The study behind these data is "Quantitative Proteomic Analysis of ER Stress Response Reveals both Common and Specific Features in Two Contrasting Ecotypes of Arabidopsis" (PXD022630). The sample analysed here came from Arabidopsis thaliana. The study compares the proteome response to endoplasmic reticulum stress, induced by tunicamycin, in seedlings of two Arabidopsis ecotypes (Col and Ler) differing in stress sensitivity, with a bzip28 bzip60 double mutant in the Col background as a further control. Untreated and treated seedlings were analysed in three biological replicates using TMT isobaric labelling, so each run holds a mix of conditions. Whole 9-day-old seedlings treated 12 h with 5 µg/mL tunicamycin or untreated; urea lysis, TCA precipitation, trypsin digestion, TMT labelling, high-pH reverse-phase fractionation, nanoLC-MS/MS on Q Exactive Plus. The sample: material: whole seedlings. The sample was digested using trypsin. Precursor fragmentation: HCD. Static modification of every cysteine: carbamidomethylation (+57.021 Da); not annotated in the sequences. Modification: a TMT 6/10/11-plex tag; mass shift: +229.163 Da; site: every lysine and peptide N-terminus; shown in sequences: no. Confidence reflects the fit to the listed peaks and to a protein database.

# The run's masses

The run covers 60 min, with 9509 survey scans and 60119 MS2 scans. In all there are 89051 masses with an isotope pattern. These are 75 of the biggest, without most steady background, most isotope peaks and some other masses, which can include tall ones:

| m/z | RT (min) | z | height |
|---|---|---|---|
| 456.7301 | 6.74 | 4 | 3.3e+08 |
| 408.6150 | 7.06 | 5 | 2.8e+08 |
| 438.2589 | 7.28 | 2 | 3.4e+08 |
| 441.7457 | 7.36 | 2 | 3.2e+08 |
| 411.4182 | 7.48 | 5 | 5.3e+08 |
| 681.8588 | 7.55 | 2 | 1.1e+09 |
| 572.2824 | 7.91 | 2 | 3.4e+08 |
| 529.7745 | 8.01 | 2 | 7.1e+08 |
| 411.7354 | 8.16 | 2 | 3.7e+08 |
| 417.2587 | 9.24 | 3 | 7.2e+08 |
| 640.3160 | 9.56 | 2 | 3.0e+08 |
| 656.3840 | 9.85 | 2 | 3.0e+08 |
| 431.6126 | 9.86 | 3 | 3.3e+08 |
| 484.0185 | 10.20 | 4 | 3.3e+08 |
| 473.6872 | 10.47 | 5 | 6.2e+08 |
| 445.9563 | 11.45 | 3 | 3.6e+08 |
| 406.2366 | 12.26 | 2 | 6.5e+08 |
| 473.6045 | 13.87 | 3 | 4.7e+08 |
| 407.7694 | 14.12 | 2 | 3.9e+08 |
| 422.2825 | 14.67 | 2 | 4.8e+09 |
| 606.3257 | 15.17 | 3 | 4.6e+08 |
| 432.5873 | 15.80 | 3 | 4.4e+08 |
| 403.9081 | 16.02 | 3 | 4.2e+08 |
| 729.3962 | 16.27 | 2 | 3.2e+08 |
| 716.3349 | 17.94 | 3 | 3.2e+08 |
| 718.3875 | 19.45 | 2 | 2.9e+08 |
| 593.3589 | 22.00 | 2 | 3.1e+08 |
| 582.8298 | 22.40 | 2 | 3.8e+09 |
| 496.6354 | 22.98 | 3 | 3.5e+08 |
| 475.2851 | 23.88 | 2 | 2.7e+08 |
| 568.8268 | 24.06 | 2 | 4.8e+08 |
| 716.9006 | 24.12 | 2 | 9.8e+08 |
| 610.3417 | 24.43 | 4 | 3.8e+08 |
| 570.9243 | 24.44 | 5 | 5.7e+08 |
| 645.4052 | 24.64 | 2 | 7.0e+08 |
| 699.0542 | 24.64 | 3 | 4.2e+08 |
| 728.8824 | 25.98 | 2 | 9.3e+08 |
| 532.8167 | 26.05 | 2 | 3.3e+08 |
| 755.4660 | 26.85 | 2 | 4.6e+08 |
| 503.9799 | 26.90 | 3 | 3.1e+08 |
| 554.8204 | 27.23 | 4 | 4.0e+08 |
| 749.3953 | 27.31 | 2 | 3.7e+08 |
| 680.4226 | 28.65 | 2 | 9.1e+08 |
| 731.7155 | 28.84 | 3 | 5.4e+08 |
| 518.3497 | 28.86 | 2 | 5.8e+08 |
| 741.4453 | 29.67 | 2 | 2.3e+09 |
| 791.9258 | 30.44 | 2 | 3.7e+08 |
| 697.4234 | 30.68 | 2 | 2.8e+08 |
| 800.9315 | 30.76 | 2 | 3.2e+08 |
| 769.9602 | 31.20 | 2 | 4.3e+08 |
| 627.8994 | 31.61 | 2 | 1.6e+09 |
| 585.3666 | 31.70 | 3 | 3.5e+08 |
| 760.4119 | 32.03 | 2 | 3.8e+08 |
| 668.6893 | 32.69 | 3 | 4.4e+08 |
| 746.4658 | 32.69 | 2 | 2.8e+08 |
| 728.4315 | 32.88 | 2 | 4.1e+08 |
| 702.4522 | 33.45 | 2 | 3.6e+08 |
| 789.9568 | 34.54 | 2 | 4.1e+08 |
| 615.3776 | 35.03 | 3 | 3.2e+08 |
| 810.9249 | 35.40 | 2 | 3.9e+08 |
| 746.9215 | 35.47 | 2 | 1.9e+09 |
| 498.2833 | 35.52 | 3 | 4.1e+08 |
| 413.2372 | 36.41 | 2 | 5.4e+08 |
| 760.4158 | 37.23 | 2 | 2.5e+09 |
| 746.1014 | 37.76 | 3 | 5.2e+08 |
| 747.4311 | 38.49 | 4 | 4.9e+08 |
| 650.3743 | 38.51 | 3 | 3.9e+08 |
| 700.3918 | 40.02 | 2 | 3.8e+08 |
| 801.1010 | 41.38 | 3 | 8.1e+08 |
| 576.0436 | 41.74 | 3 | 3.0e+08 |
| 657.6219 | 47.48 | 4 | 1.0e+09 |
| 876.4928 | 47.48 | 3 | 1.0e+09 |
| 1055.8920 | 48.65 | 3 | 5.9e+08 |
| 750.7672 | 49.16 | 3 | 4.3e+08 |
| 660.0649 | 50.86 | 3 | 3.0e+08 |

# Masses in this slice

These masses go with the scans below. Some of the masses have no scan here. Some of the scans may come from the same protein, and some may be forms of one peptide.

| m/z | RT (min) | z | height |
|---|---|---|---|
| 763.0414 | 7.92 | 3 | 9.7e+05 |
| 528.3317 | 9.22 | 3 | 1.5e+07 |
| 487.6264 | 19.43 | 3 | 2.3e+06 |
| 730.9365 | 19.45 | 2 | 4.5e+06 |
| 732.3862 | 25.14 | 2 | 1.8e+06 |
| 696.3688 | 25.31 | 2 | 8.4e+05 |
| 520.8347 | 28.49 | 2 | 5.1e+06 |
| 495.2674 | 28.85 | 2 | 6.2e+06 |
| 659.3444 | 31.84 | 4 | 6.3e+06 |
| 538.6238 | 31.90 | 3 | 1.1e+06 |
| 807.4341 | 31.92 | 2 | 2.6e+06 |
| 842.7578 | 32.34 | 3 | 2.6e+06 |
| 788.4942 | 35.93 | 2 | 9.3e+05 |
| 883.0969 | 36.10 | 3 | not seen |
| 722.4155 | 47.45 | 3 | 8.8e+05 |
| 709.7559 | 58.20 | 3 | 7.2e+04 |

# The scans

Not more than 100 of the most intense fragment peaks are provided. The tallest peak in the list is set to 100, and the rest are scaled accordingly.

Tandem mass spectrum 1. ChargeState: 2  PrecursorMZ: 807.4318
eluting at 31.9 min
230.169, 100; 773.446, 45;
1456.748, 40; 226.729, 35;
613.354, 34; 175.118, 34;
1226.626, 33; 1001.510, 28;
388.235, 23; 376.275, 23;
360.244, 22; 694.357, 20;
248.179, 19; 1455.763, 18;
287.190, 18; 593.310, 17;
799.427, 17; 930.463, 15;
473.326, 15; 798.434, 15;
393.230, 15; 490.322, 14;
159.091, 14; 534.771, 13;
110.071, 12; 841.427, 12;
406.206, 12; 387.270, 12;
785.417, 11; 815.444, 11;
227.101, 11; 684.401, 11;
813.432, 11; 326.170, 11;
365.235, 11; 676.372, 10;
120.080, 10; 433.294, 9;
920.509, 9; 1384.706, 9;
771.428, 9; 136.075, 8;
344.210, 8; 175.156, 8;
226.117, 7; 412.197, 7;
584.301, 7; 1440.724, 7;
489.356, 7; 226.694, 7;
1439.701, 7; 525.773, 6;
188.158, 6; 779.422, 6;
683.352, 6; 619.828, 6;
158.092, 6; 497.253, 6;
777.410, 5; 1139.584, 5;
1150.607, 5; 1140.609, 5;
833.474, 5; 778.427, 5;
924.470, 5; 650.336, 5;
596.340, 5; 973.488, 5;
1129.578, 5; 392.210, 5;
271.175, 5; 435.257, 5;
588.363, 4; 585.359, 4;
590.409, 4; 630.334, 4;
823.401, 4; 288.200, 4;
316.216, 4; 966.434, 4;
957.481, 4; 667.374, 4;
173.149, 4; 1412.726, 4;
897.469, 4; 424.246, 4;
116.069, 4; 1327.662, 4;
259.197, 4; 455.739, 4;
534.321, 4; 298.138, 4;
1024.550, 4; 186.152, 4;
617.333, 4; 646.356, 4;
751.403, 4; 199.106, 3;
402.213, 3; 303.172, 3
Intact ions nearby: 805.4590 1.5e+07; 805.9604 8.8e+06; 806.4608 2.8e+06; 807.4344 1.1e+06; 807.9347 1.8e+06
Top candidate: GTPQWMAPEVLR (confidence 0.99)
Peak labels:
mz,ion
230.169,whole tag
613.354,b4
175.118,y1
1226.626,y10
1001.510,b7
388.235,b2
360.244,a2
287.190,b1
799.427,b5
930.463,b6
798.434,p-H2O++
159.091,imm. W
387.270,y3
815.444,y7
684.401,y6
326.170,internal PEV
771.428,a5
412.197,internal PQW
158.092,y1-NH3
1129.578,y9
271.175,y2-NH3
585.359,a4
288.200,y2
667.374,y6-NH3
1327.662,y11
259.197,a1
298.138,internal APE

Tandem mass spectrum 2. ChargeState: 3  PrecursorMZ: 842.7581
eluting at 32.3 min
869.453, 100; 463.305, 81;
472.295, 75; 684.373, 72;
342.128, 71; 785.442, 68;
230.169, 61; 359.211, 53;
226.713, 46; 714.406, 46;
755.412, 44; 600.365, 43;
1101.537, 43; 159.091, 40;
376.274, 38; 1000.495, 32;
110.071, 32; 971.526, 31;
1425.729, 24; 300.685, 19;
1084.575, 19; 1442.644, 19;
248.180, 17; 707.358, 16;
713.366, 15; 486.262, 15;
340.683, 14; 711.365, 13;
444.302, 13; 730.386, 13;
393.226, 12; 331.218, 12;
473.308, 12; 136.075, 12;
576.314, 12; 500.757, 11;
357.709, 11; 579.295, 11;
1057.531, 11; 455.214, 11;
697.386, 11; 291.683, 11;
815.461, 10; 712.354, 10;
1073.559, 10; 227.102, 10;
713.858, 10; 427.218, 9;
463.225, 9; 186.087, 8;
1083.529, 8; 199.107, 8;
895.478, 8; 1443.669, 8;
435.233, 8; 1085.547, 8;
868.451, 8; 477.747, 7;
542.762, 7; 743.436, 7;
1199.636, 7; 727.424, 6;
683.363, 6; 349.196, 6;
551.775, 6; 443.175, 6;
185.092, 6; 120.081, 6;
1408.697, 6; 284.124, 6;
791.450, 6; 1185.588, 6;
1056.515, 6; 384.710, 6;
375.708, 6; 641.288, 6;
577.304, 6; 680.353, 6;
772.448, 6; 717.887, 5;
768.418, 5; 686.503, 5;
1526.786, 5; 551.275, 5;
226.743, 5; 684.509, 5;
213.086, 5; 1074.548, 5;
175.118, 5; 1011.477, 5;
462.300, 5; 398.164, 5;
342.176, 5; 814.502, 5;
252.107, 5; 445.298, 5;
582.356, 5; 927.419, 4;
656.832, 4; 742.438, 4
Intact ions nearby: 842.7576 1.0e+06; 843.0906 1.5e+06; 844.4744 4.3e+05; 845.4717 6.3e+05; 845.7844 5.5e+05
Top candidate: ELPDANMTPEDLWANHSK (confidence 0.99)
Peak labels:
mz,ion
869.453,b6
463.305,y2
472.295,b2
684.373,b4
342.128,internal PED
785.442,y5
230.169,whole tag
359.211,b1
714.406,y4
755.412,b5
600.365,y3
1101.537,b8
159.091,imm. W
376.274,y1
1000.495,b7
110.071,imm. H
971.526,y6
1425.729,y10
300.685,y3++
1442.644,b11
713.366,y10++
486.262,y6++
444.302,a2
393.226,y5++
331.218,a1
357.709,y4++
455.214,internal PEDL
697.386,y4-NH3
291.683,y3-H2O++
1073.559,a8
227.102,internal PE
713.858,y10++ iso1
186.087,internal AN
1083.529,b8-H2O
199.107,internal TP
1443.669,b11 iso1
477.747,y6-NH3++
1199.636,y8
727.424,a5
349.196,y4-NH3++
443.175,internal TPED
185.092,internal PD-CO
1408.697,y10-NH3
284.124,internal PDA
384.710,y5-NH3++
641.288,internal PEDLW
768.418,y5-NH3
1526.786,y11
213.086,internal PD
1074.548,a8 iso1
398.164,internal PDAN
252.107,internal NH
445.298,y2-H2O
582.356,y3-H2O

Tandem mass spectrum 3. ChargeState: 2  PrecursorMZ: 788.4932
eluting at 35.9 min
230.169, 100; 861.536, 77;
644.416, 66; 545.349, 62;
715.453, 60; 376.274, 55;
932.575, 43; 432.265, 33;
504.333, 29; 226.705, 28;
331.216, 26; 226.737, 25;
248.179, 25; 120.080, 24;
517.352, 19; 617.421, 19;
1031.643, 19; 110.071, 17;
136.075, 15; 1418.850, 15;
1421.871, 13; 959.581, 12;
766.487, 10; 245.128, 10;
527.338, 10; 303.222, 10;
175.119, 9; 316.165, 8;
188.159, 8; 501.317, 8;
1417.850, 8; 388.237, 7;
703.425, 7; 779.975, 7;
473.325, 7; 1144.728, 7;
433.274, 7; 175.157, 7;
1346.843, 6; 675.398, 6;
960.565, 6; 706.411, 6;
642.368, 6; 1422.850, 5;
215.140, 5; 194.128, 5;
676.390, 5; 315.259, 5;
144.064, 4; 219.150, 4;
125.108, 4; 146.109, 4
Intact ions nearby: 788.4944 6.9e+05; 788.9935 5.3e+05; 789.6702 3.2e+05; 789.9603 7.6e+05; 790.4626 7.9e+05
Top candidate: TTIVAPFIQK (confidence 0.99)
Peak labels:
mz,ion
230.169,whole tag
861.536,y5
644.416,b4
545.349,b3
715.453,b5
376.274,y1
932.575,y6
432.265,b2
504.333,y2
331.216,b1
120.080,imm. F
517.352,a3
617.421,y3
1031.643,y7
959.581,b7
245.128,internal PF
527.338,b3-H2O
303.222,a1
316.165,internal APF
1144.728,y8
433.274,b2 iso1
215.140,internal TI

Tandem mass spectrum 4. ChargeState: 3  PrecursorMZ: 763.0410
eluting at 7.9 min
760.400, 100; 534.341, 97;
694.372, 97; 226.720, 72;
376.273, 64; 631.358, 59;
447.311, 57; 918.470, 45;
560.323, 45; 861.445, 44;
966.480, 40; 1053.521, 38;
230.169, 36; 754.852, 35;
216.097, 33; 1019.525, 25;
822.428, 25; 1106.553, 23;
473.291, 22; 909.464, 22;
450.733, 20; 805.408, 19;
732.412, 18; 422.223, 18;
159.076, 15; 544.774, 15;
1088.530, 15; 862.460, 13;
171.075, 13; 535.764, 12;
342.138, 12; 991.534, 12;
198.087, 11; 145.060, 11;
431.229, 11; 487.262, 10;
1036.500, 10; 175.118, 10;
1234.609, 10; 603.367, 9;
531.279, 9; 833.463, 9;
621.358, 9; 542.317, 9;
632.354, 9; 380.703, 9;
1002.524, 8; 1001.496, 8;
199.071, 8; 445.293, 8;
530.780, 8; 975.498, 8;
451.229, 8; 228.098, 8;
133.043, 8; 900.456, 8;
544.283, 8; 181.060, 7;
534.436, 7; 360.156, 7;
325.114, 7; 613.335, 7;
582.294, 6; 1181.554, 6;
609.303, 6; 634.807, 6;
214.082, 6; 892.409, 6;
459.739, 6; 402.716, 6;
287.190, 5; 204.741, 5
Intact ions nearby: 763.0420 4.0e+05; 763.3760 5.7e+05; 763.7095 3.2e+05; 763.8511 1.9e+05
Top candidate: GSVSAETGTSQSGSQCSAK (confidence 0.99)
Peak labels:
mz,ion
760.400,b6
534.341,y3
694.372,y4
376.273,y1
631.358,b5
447.311,y2
918.470,b8
560.323,b4
861.445,b7
966.480,y7
1053.521,y8
230.169,whole tag
216.097,internal SQ
1019.525,b9
822.428,y5
1106.553,b10
473.291,b3
909.464,y6
805.408,y5-NH3
732.412,a6
159.076,internal SA
1088.530,b10-H2O
862.460,b7 iso1
991.534,a9
198.087,internal SQ-H2O
145.060,internal SG
1036.500,y8-NH3
1234.609,b11
603.367,a5
833.463,a7
542.317,b4-H2O
632.354,b5 iso1
1001.496,b9-H2O
445.293,a3
133.043,imm. C(cam)
900.456,b8-H2O
360.156,internal SQSG
582.294,y9-H2O++
634.807,y10++
402.716,y5-H2O++
287.190,b1

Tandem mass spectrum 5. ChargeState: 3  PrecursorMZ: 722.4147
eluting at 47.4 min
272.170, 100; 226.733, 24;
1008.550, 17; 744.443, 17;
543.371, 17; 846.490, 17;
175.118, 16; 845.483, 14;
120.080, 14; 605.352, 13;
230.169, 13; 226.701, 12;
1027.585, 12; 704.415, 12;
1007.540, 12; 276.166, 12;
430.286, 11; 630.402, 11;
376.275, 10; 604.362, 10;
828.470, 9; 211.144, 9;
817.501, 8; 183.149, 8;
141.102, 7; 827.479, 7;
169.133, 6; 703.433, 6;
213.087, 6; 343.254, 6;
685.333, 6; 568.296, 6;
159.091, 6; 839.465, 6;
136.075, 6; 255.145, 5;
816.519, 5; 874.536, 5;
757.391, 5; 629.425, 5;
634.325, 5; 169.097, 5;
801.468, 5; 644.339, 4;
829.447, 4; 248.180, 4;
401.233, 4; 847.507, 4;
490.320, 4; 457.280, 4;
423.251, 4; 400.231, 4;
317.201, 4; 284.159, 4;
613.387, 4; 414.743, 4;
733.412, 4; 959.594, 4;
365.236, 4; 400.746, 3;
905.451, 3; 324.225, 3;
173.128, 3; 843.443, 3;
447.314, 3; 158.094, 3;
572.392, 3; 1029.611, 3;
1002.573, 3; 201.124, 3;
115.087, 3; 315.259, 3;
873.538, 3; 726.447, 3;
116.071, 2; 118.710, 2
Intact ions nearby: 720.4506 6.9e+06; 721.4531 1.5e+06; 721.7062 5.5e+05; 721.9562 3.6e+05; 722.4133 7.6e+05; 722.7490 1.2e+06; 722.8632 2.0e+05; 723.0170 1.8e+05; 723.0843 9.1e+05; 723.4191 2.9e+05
Top candidate: SLLSNTISLPAPLIEDPR (confidence 0.99)
Peak labels:
mz,ion
272.170,y2
744.443,b5
543.371,b3
175.118,y1
845.483,b6
230.169,whole tag
1027.585,b8-H2O
1007.540,y9
430.286,b2
630.402,b4
828.470,b6-NH3
211.144,internal LP
817.501,a6
183.149,internal LP-CO
141.102,internal PA-CO
827.479,b6-H2O
213.087,internal DP
568.296,internal PLIED
839.465,y7
255.145,y2-NH3
169.097,internal PA
317.201,b1
324.225,internal PLI
173.128,internal LS-CO
158.094,y1-NH3
201.124,internal LS

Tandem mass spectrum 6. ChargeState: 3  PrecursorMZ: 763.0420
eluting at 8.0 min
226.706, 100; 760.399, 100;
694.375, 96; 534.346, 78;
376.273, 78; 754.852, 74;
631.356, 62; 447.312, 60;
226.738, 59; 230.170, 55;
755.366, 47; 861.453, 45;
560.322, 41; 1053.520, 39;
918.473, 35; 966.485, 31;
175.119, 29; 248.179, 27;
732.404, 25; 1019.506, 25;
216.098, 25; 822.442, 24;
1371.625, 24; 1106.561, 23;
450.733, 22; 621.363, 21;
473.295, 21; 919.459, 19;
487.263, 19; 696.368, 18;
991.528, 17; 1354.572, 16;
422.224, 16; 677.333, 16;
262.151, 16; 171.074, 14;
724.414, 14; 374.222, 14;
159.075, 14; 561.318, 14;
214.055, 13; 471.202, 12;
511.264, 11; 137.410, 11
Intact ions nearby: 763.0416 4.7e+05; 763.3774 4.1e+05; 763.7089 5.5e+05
Same precursor as scan 4 and at about the same time. The peaks in common include that scan's b10, y1, y2, y3, y4, y5, y7 and y8.
Top candidate: GSVSAETGTSQSGSQCSAK (confidence 0.99)
Peak labels:
mz,ion
760.399,b6
694.375,y4
534.346,y3
376.273,y1
631.356,b5
447.312,y2
230.170,whole tag
755.366,y13-H2O++
861.453,b7
560.322,b4
1053.520,y8
918.473,b8
966.485,y7
732.404,a6
1019.506,b9
216.098,internal SQ
822.442,y5
1106.561,b10
473.295,b3
991.528,a9
374.222,b2
159.075,internal SA
561.318,b4 iso1

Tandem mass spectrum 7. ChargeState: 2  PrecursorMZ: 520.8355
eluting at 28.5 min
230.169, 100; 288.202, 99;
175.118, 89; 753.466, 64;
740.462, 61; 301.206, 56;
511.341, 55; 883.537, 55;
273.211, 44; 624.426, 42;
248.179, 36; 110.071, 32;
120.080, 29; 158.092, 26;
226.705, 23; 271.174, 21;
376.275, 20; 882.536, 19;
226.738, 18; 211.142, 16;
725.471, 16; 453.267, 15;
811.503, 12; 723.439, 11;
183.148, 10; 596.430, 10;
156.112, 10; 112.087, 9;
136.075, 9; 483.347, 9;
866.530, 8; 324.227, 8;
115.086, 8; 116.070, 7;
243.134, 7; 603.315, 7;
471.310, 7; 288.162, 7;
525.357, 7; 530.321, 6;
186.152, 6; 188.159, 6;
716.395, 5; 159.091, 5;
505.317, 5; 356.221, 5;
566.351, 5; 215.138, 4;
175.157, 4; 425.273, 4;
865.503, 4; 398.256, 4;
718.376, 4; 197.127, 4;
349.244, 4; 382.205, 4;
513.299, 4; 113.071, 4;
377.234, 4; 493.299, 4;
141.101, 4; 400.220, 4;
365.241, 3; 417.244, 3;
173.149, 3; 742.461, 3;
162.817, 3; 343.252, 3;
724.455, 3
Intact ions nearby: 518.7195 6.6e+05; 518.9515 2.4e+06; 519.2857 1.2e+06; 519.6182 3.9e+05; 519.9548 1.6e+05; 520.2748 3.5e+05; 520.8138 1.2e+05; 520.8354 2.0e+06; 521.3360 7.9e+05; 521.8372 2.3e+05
Top candidate: APLLELR (confidence 0.99)
Peak labels:
mz,ion
230.169,whole tag
288.202,y2
175.118,y1
753.466,b5
740.462,y6
301.206,b1
511.341,b3
273.211,a1
624.426,b4
158.092,y1-NH3
271.174,y2-NH3
211.142,internal PL
725.471,a5
453.267,internal PLLE
723.439,y6-NH3
183.148,internal PL-CO
596.430,a4
112.087,imm. R-NH3
483.347,a3
324.227,internal PLL
243.134,internal LE
530.321,y4
356.221,internal LLE
566.351,internal PLLEL
215.138,internal LE-CO
398.256,b2
513.299,y4-NH3
400.220,y3-NH3
417.244,y3

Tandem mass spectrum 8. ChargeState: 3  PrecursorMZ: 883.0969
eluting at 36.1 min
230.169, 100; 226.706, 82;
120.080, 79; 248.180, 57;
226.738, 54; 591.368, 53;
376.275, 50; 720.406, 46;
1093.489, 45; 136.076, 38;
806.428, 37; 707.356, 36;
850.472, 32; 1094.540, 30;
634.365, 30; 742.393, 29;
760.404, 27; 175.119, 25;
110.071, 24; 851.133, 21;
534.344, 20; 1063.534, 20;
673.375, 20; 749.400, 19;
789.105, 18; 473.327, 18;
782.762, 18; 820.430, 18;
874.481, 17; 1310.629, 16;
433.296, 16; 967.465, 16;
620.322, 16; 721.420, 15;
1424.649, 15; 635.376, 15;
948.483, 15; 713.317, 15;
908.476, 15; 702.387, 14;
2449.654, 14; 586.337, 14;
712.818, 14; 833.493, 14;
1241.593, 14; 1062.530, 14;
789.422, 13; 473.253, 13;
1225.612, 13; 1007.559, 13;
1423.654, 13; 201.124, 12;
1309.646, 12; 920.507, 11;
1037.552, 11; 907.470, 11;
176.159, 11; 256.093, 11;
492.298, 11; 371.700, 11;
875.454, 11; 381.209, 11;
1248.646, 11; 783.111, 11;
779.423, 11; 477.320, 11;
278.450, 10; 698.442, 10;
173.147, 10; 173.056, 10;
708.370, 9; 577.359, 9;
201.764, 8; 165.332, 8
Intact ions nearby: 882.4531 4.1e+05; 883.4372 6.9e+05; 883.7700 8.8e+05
Top candidate: QDISSFEGSEIYNQADAAGFIR (confidence 0.99)
Peak labels:
mz,ion
230.169,whole tag
120.080,imm. F
136.076,imm. Y
634.365,y6
742.393,b5-H2O
760.404,b5
175.119,y1
673.375,b4
749.400,y7
820.430,y8
635.376,y6 iso1
948.483,y9
586.337,b3
1062.530,y10
473.253,b2
1225.612,y11
907.470,b6
492.298,y4

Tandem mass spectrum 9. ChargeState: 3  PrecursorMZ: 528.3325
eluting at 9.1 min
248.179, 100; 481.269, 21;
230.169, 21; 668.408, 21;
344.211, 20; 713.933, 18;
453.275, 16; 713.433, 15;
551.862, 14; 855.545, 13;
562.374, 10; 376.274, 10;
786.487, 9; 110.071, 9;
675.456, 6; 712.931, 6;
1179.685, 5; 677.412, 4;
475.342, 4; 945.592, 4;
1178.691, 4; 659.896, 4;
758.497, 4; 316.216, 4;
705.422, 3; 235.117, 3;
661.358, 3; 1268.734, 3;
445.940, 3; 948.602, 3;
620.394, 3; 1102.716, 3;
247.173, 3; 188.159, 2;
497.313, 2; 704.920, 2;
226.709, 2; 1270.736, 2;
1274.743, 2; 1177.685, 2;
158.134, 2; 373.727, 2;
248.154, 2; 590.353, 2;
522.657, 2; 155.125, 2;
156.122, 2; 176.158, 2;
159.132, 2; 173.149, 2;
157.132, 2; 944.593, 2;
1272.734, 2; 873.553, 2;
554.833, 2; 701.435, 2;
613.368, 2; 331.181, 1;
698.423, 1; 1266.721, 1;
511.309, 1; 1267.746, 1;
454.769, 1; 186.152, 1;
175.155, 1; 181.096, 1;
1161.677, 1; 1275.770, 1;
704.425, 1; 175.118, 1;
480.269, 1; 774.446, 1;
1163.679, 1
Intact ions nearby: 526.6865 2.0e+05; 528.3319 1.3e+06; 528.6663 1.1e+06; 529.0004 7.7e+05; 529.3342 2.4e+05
Top candidate: YKSRDVK (confidence 0.90)
Peak labels:
mz,ion
230.169,whole tag
376.274,y1
475.342,y2
497.313,b4++
373.727,y4++
590.353,y3
522.657,p-NH3+++
554.833,b5++

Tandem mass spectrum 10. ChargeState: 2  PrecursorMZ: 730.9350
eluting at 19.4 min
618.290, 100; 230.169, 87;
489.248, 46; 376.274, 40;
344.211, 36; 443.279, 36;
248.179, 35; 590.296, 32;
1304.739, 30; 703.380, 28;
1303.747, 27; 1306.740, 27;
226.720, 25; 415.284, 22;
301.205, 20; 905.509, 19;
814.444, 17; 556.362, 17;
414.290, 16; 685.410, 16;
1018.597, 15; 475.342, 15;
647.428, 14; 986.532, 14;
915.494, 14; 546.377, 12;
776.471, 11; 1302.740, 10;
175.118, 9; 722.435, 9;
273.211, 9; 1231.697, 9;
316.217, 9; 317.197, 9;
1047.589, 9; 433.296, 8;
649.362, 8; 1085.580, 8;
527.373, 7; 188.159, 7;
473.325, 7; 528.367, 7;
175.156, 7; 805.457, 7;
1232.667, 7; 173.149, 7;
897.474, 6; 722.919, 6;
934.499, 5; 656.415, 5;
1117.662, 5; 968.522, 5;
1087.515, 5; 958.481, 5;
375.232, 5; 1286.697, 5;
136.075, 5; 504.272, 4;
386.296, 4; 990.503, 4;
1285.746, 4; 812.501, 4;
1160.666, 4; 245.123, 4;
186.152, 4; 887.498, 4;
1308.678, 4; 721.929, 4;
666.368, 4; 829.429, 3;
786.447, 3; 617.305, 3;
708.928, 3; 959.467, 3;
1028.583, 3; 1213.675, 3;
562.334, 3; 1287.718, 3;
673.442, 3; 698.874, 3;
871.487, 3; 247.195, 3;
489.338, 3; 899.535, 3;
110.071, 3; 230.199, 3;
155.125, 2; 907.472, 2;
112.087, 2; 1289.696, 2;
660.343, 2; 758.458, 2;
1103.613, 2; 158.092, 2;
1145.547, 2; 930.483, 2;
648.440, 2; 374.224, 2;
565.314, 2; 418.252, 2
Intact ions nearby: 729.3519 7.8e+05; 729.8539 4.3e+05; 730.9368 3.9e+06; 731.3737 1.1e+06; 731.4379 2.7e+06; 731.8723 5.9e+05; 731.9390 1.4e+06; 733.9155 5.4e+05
Top candidate: NVIEETAVK (confidence 0.99)
Peak labels:
mz,ion
230.169,whole tag
376.274,y1
344.211,b1
443.279,b2
415.284,a2
905.509,y6
814.444,b5
556.362,b3
685.410,b4
1018.597,y7
475.342,y2
647.428,y4
986.532,b7
915.494,b6
546.377,y3
776.471,y5
316.217,a1
528.367,a3
897.474,b6-H2O
1117.662,y8
968.522,b7-H2O
887.498,y6-H2O
721.929,p-H2O++
786.447,a5
758.458,y5-H2O
648.440,y4 iso1
Likely interfering peptide: STFTYEELSR, 2+, precursor 731.37. Ions: y1 175.118, y3 375.232, b2 418.252, y4 504.272, b3 565.314, b4 666.368, b5 829.429, b7 1087.515, y9 1145.547

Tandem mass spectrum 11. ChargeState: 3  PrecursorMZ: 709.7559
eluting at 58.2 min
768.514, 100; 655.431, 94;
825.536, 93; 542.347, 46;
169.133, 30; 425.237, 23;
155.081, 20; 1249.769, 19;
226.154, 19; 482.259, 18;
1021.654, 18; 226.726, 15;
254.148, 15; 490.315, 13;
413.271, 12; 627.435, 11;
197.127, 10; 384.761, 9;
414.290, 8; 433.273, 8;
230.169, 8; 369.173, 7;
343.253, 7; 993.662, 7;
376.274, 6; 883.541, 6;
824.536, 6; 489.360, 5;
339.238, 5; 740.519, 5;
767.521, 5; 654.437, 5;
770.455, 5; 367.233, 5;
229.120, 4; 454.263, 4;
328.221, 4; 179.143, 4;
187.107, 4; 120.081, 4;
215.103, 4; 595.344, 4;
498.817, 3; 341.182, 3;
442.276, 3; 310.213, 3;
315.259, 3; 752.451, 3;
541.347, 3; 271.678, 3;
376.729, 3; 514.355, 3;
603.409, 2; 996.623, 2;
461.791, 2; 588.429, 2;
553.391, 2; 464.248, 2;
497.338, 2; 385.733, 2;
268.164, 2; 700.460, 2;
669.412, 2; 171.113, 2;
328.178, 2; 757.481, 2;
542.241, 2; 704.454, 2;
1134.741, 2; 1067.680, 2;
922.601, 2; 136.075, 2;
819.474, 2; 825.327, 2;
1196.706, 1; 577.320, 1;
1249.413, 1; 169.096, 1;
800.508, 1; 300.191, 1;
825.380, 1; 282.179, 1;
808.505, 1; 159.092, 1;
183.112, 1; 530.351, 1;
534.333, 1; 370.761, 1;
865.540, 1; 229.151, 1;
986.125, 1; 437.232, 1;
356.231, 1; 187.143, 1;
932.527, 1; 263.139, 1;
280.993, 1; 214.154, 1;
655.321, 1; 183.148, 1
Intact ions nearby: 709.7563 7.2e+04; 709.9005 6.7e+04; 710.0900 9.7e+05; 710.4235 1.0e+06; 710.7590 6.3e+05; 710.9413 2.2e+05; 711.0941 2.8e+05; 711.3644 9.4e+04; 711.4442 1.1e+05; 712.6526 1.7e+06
Top candidate: ALSPATLLAELNTIGGK (confidence 0.90)
Peak labels:
mz,ion
490.315,y3
414.290,b2
230.169,whole tag
376.274,y1
883.541,b7
770.455,b6
752.451,b6-H2O
603.409,y4
996.623,b8
669.412,b5
704.454,y5
1067.680,b9
1196.706,b10
865.540,b7-H2O

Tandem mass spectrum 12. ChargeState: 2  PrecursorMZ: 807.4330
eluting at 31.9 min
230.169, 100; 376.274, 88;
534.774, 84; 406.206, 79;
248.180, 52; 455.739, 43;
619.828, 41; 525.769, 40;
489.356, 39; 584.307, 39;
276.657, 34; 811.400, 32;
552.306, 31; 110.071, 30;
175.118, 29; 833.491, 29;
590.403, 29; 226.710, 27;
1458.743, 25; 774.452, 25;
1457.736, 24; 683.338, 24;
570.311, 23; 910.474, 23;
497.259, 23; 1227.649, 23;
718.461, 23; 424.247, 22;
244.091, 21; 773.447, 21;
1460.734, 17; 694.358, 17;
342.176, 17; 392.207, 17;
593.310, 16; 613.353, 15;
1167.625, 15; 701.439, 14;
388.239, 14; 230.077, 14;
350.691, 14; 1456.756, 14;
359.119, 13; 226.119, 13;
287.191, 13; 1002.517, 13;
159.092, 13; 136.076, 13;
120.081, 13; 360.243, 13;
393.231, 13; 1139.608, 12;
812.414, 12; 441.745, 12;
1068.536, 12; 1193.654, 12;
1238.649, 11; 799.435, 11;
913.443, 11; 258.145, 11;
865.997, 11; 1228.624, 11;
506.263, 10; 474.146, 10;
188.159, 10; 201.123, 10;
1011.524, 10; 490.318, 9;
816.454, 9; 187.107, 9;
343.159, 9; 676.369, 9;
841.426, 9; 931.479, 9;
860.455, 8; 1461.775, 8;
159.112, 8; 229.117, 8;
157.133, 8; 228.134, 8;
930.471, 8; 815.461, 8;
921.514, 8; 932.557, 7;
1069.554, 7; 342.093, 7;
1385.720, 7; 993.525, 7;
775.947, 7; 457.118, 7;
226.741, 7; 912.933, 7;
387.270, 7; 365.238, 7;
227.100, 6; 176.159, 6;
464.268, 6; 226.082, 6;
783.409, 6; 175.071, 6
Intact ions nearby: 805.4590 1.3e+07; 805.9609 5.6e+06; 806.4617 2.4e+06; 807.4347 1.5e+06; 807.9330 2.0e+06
Same precursor as scan 1 and at about the same time. The peaks in common include scan 1's b1, b2, b4, b5, b6, y1, y3 and y7.
Top candidate: GTPQWMAPEVLR (confidence 0.90)
Peak labels:
mz,ion
230.169,whole tag
175.118,y1
613.353,b4
388.239,b2
287.191,b1
159.092,imm. W
360.243,a2
799.435,b5
913.443,b6-NH3
931.479,b6 iso1
930.471,b6
815.461,y7
387.270,y3
Likely interfering peptide: YAETFPWGGK, 2+, precursor 807.44. Ions: y1 376.274, b2 464.268, y3 490.318, b3 593.310, b4 694.358, y5 773.447, b5 841.426

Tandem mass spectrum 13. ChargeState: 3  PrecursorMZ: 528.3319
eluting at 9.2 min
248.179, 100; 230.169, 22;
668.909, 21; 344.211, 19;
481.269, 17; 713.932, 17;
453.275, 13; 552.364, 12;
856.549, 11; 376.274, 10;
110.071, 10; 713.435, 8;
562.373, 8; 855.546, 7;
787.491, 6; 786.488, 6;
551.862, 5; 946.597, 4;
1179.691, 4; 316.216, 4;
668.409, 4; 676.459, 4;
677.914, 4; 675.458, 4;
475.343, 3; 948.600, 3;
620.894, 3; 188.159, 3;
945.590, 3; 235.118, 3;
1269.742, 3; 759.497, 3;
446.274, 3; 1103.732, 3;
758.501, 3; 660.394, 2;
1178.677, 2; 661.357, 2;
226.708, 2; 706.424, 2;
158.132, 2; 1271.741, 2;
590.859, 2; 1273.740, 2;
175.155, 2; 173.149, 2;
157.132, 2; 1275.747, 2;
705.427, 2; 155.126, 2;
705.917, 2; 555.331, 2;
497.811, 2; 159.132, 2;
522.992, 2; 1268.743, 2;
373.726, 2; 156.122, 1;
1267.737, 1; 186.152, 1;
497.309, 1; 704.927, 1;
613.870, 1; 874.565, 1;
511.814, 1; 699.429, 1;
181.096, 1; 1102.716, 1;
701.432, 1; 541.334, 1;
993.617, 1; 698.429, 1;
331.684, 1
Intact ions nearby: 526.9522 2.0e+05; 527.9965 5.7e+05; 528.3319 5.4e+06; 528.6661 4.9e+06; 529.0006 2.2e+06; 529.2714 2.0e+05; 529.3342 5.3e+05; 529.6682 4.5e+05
The same precursor as scan 9 and at about the same time. Shared peaks include scan 9's b4++, y1, y2 and y4++.
Top candidate: YKSRDVK (confidence 0.90)
Peak labels:
mz,ion
230.169,whole tag
376.274,y1
475.343,y2
373.726,y4++
497.309,b4++
993.617,b4

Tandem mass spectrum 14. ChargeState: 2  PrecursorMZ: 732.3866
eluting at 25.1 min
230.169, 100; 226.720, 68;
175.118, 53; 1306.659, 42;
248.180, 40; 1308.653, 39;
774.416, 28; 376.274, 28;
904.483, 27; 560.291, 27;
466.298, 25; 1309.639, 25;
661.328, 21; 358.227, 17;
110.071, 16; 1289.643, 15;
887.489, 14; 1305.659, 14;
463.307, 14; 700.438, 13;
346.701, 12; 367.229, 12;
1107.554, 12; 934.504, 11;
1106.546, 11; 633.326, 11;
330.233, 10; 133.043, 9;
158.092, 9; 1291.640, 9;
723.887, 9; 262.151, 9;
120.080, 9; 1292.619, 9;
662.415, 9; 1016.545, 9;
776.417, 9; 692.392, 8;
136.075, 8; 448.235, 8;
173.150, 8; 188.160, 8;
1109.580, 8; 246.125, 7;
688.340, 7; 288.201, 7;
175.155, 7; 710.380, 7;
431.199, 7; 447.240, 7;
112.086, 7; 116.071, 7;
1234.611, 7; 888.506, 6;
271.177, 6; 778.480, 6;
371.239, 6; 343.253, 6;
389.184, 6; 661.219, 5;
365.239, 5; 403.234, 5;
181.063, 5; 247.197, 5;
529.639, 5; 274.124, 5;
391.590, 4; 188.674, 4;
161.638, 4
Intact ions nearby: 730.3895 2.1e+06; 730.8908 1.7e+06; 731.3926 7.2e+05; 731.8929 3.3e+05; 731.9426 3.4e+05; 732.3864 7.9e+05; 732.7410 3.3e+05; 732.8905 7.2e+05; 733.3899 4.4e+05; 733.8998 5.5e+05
Top candidate: QSDTLLECLR (confidence 0.99)
Peak labels:
mz,ion
230.169,whole tag
175.118,y1
774.416,b5
904.483,y7
560.291,b3
661.328,b4
358.227,b1
1289.643,b9
887.489,b6
1107.554,y9 iso1
1106.546,y9
330.233,a1
133.043,imm. C(cam)
158.092,y1-NH3
723.887,p-NH3++
1016.545,b7
448.235,y3
288.201,y2
431.199,y3-NH3
112.086,imm. R-NH3
888.506,b6 iso1
271.177,y2-NH3

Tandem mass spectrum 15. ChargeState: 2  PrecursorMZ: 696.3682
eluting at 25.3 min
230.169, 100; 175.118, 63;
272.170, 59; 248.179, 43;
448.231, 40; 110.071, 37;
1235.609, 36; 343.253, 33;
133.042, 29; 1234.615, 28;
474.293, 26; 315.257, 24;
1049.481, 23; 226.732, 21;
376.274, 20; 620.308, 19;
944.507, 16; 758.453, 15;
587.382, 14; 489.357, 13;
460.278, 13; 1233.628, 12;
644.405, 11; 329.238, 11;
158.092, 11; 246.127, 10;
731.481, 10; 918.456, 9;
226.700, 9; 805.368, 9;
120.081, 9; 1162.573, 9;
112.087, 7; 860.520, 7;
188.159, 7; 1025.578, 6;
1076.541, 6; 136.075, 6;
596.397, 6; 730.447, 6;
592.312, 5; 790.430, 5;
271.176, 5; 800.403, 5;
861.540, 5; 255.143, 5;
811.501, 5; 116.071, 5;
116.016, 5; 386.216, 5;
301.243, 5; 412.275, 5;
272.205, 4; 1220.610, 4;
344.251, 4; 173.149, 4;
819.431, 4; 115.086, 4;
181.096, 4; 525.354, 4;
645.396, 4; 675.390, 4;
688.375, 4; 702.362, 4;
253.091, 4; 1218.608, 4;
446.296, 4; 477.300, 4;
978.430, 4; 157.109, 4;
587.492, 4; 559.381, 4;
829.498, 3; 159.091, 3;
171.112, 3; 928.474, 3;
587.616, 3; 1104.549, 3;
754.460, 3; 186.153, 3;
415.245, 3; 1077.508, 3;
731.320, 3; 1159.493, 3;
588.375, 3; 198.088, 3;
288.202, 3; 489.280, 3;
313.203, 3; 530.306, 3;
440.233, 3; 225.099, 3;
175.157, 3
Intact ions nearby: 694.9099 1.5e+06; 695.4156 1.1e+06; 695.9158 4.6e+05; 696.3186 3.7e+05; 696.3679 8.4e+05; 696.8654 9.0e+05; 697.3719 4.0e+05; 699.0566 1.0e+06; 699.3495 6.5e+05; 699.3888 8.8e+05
Top candidate: IMIGNADCLR (confidence 0.99)
Peak labels:
mz,ion
230.169,whole tag
175.118,y1
448.231,y3
343.253,b1
133.042,imm. C(cam)
474.293,b2
315.257,a1
1049.481,y9
944.507,b7
758.453,b5
587.382,b3
644.405,b4
158.092,y1-NH3
918.456,y8
805.368,y7
112.087,imm. R-NH3
1076.541,a8
730.447,a5
271.176,y2-NH3
811.501,b6-H2O
344.251,b1 iso1
446.296,a2
157.109,y1-H2O
559.381,a3
829.498,b6
1104.549,b8
731.320,y6-NH3
288.202,y2

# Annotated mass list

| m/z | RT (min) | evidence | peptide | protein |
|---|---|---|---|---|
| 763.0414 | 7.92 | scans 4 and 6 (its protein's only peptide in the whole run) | GSVSAETGTSQSGSQCSAK | hypothetical protein (A0A7G2EYQ5) (rests on one peptide) |
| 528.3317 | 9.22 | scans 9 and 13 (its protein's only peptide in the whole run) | YKSRDVK | At1g11460 (or a close relative) (rests on one peptide) |
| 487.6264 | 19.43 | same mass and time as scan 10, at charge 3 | NVIEETAVK | PHOT1 |
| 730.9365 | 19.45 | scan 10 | NVIEETAVK | PHOT1 |
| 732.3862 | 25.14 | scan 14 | QSDTLLECLR | Conserved oligomeric Golgi complex subunit 2 (A0A7G2F0N3) |
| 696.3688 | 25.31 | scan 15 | IMIGNADCLR | NUP85 |
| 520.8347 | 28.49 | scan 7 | APLLELR | Conserved oligomeric Golgi complex subunit 2 (A0A7G2F0N3) |
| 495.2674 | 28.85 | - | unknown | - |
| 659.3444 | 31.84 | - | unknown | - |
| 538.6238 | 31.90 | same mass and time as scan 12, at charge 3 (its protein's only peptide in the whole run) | GTPQWMAPEVLR | non-specific serine/threonine protein kinase (A0A7G2EGF4) (rests on one peptide) |
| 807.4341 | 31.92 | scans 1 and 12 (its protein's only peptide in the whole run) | GTPQWMAPEVLR | non-specific serine/threonine protein kinase (A0A7G2EGF4) (rests on one peptide) |
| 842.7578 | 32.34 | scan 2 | ELPDANMTPEDLWANHSK | PHOT1 |
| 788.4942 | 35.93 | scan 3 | TTIVAPFIQK | Conserved oligomeric Golgi complex subunit 2 (A0A7G2F0N3) |
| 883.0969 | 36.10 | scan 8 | QDISSFEGSEIYNQADAAGFIR | Conserved oligomeric Golgi complex subunit 2 (A0A7G2F0N3) |
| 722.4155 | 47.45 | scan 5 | SLLSNTISLPAPLIEDPR | NUP85 |
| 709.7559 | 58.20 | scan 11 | ALSPATLLAELNTIGGK | Conserved oligomeric Golgi complex subunit 2 (A0A7G2F0N3) |

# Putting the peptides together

- Scans 2 and 10: 2 peptides of Phototropin-1 (PHOT1, O48963). These scans cover residues 587-595 and 614-631 of its 996 residues.
- Scans 3, 7, 8, 11 and 14: 5 peptides of Conserved oligomeric Golgi complex subunit 2 (AT9943_LOCUS16582, A0A7G2F0N3). These scans cover residues 106-112, 286-295, 460-469, 1059-1075 and 1187-1208 of its 1224 residues.
- Scans 5 and 15: 2 peptides of Nuclear pore complex protein NUP85 (NUP85, Q8RXH2). These scans cover residues 139-156 and 344-353 of its 716 residues.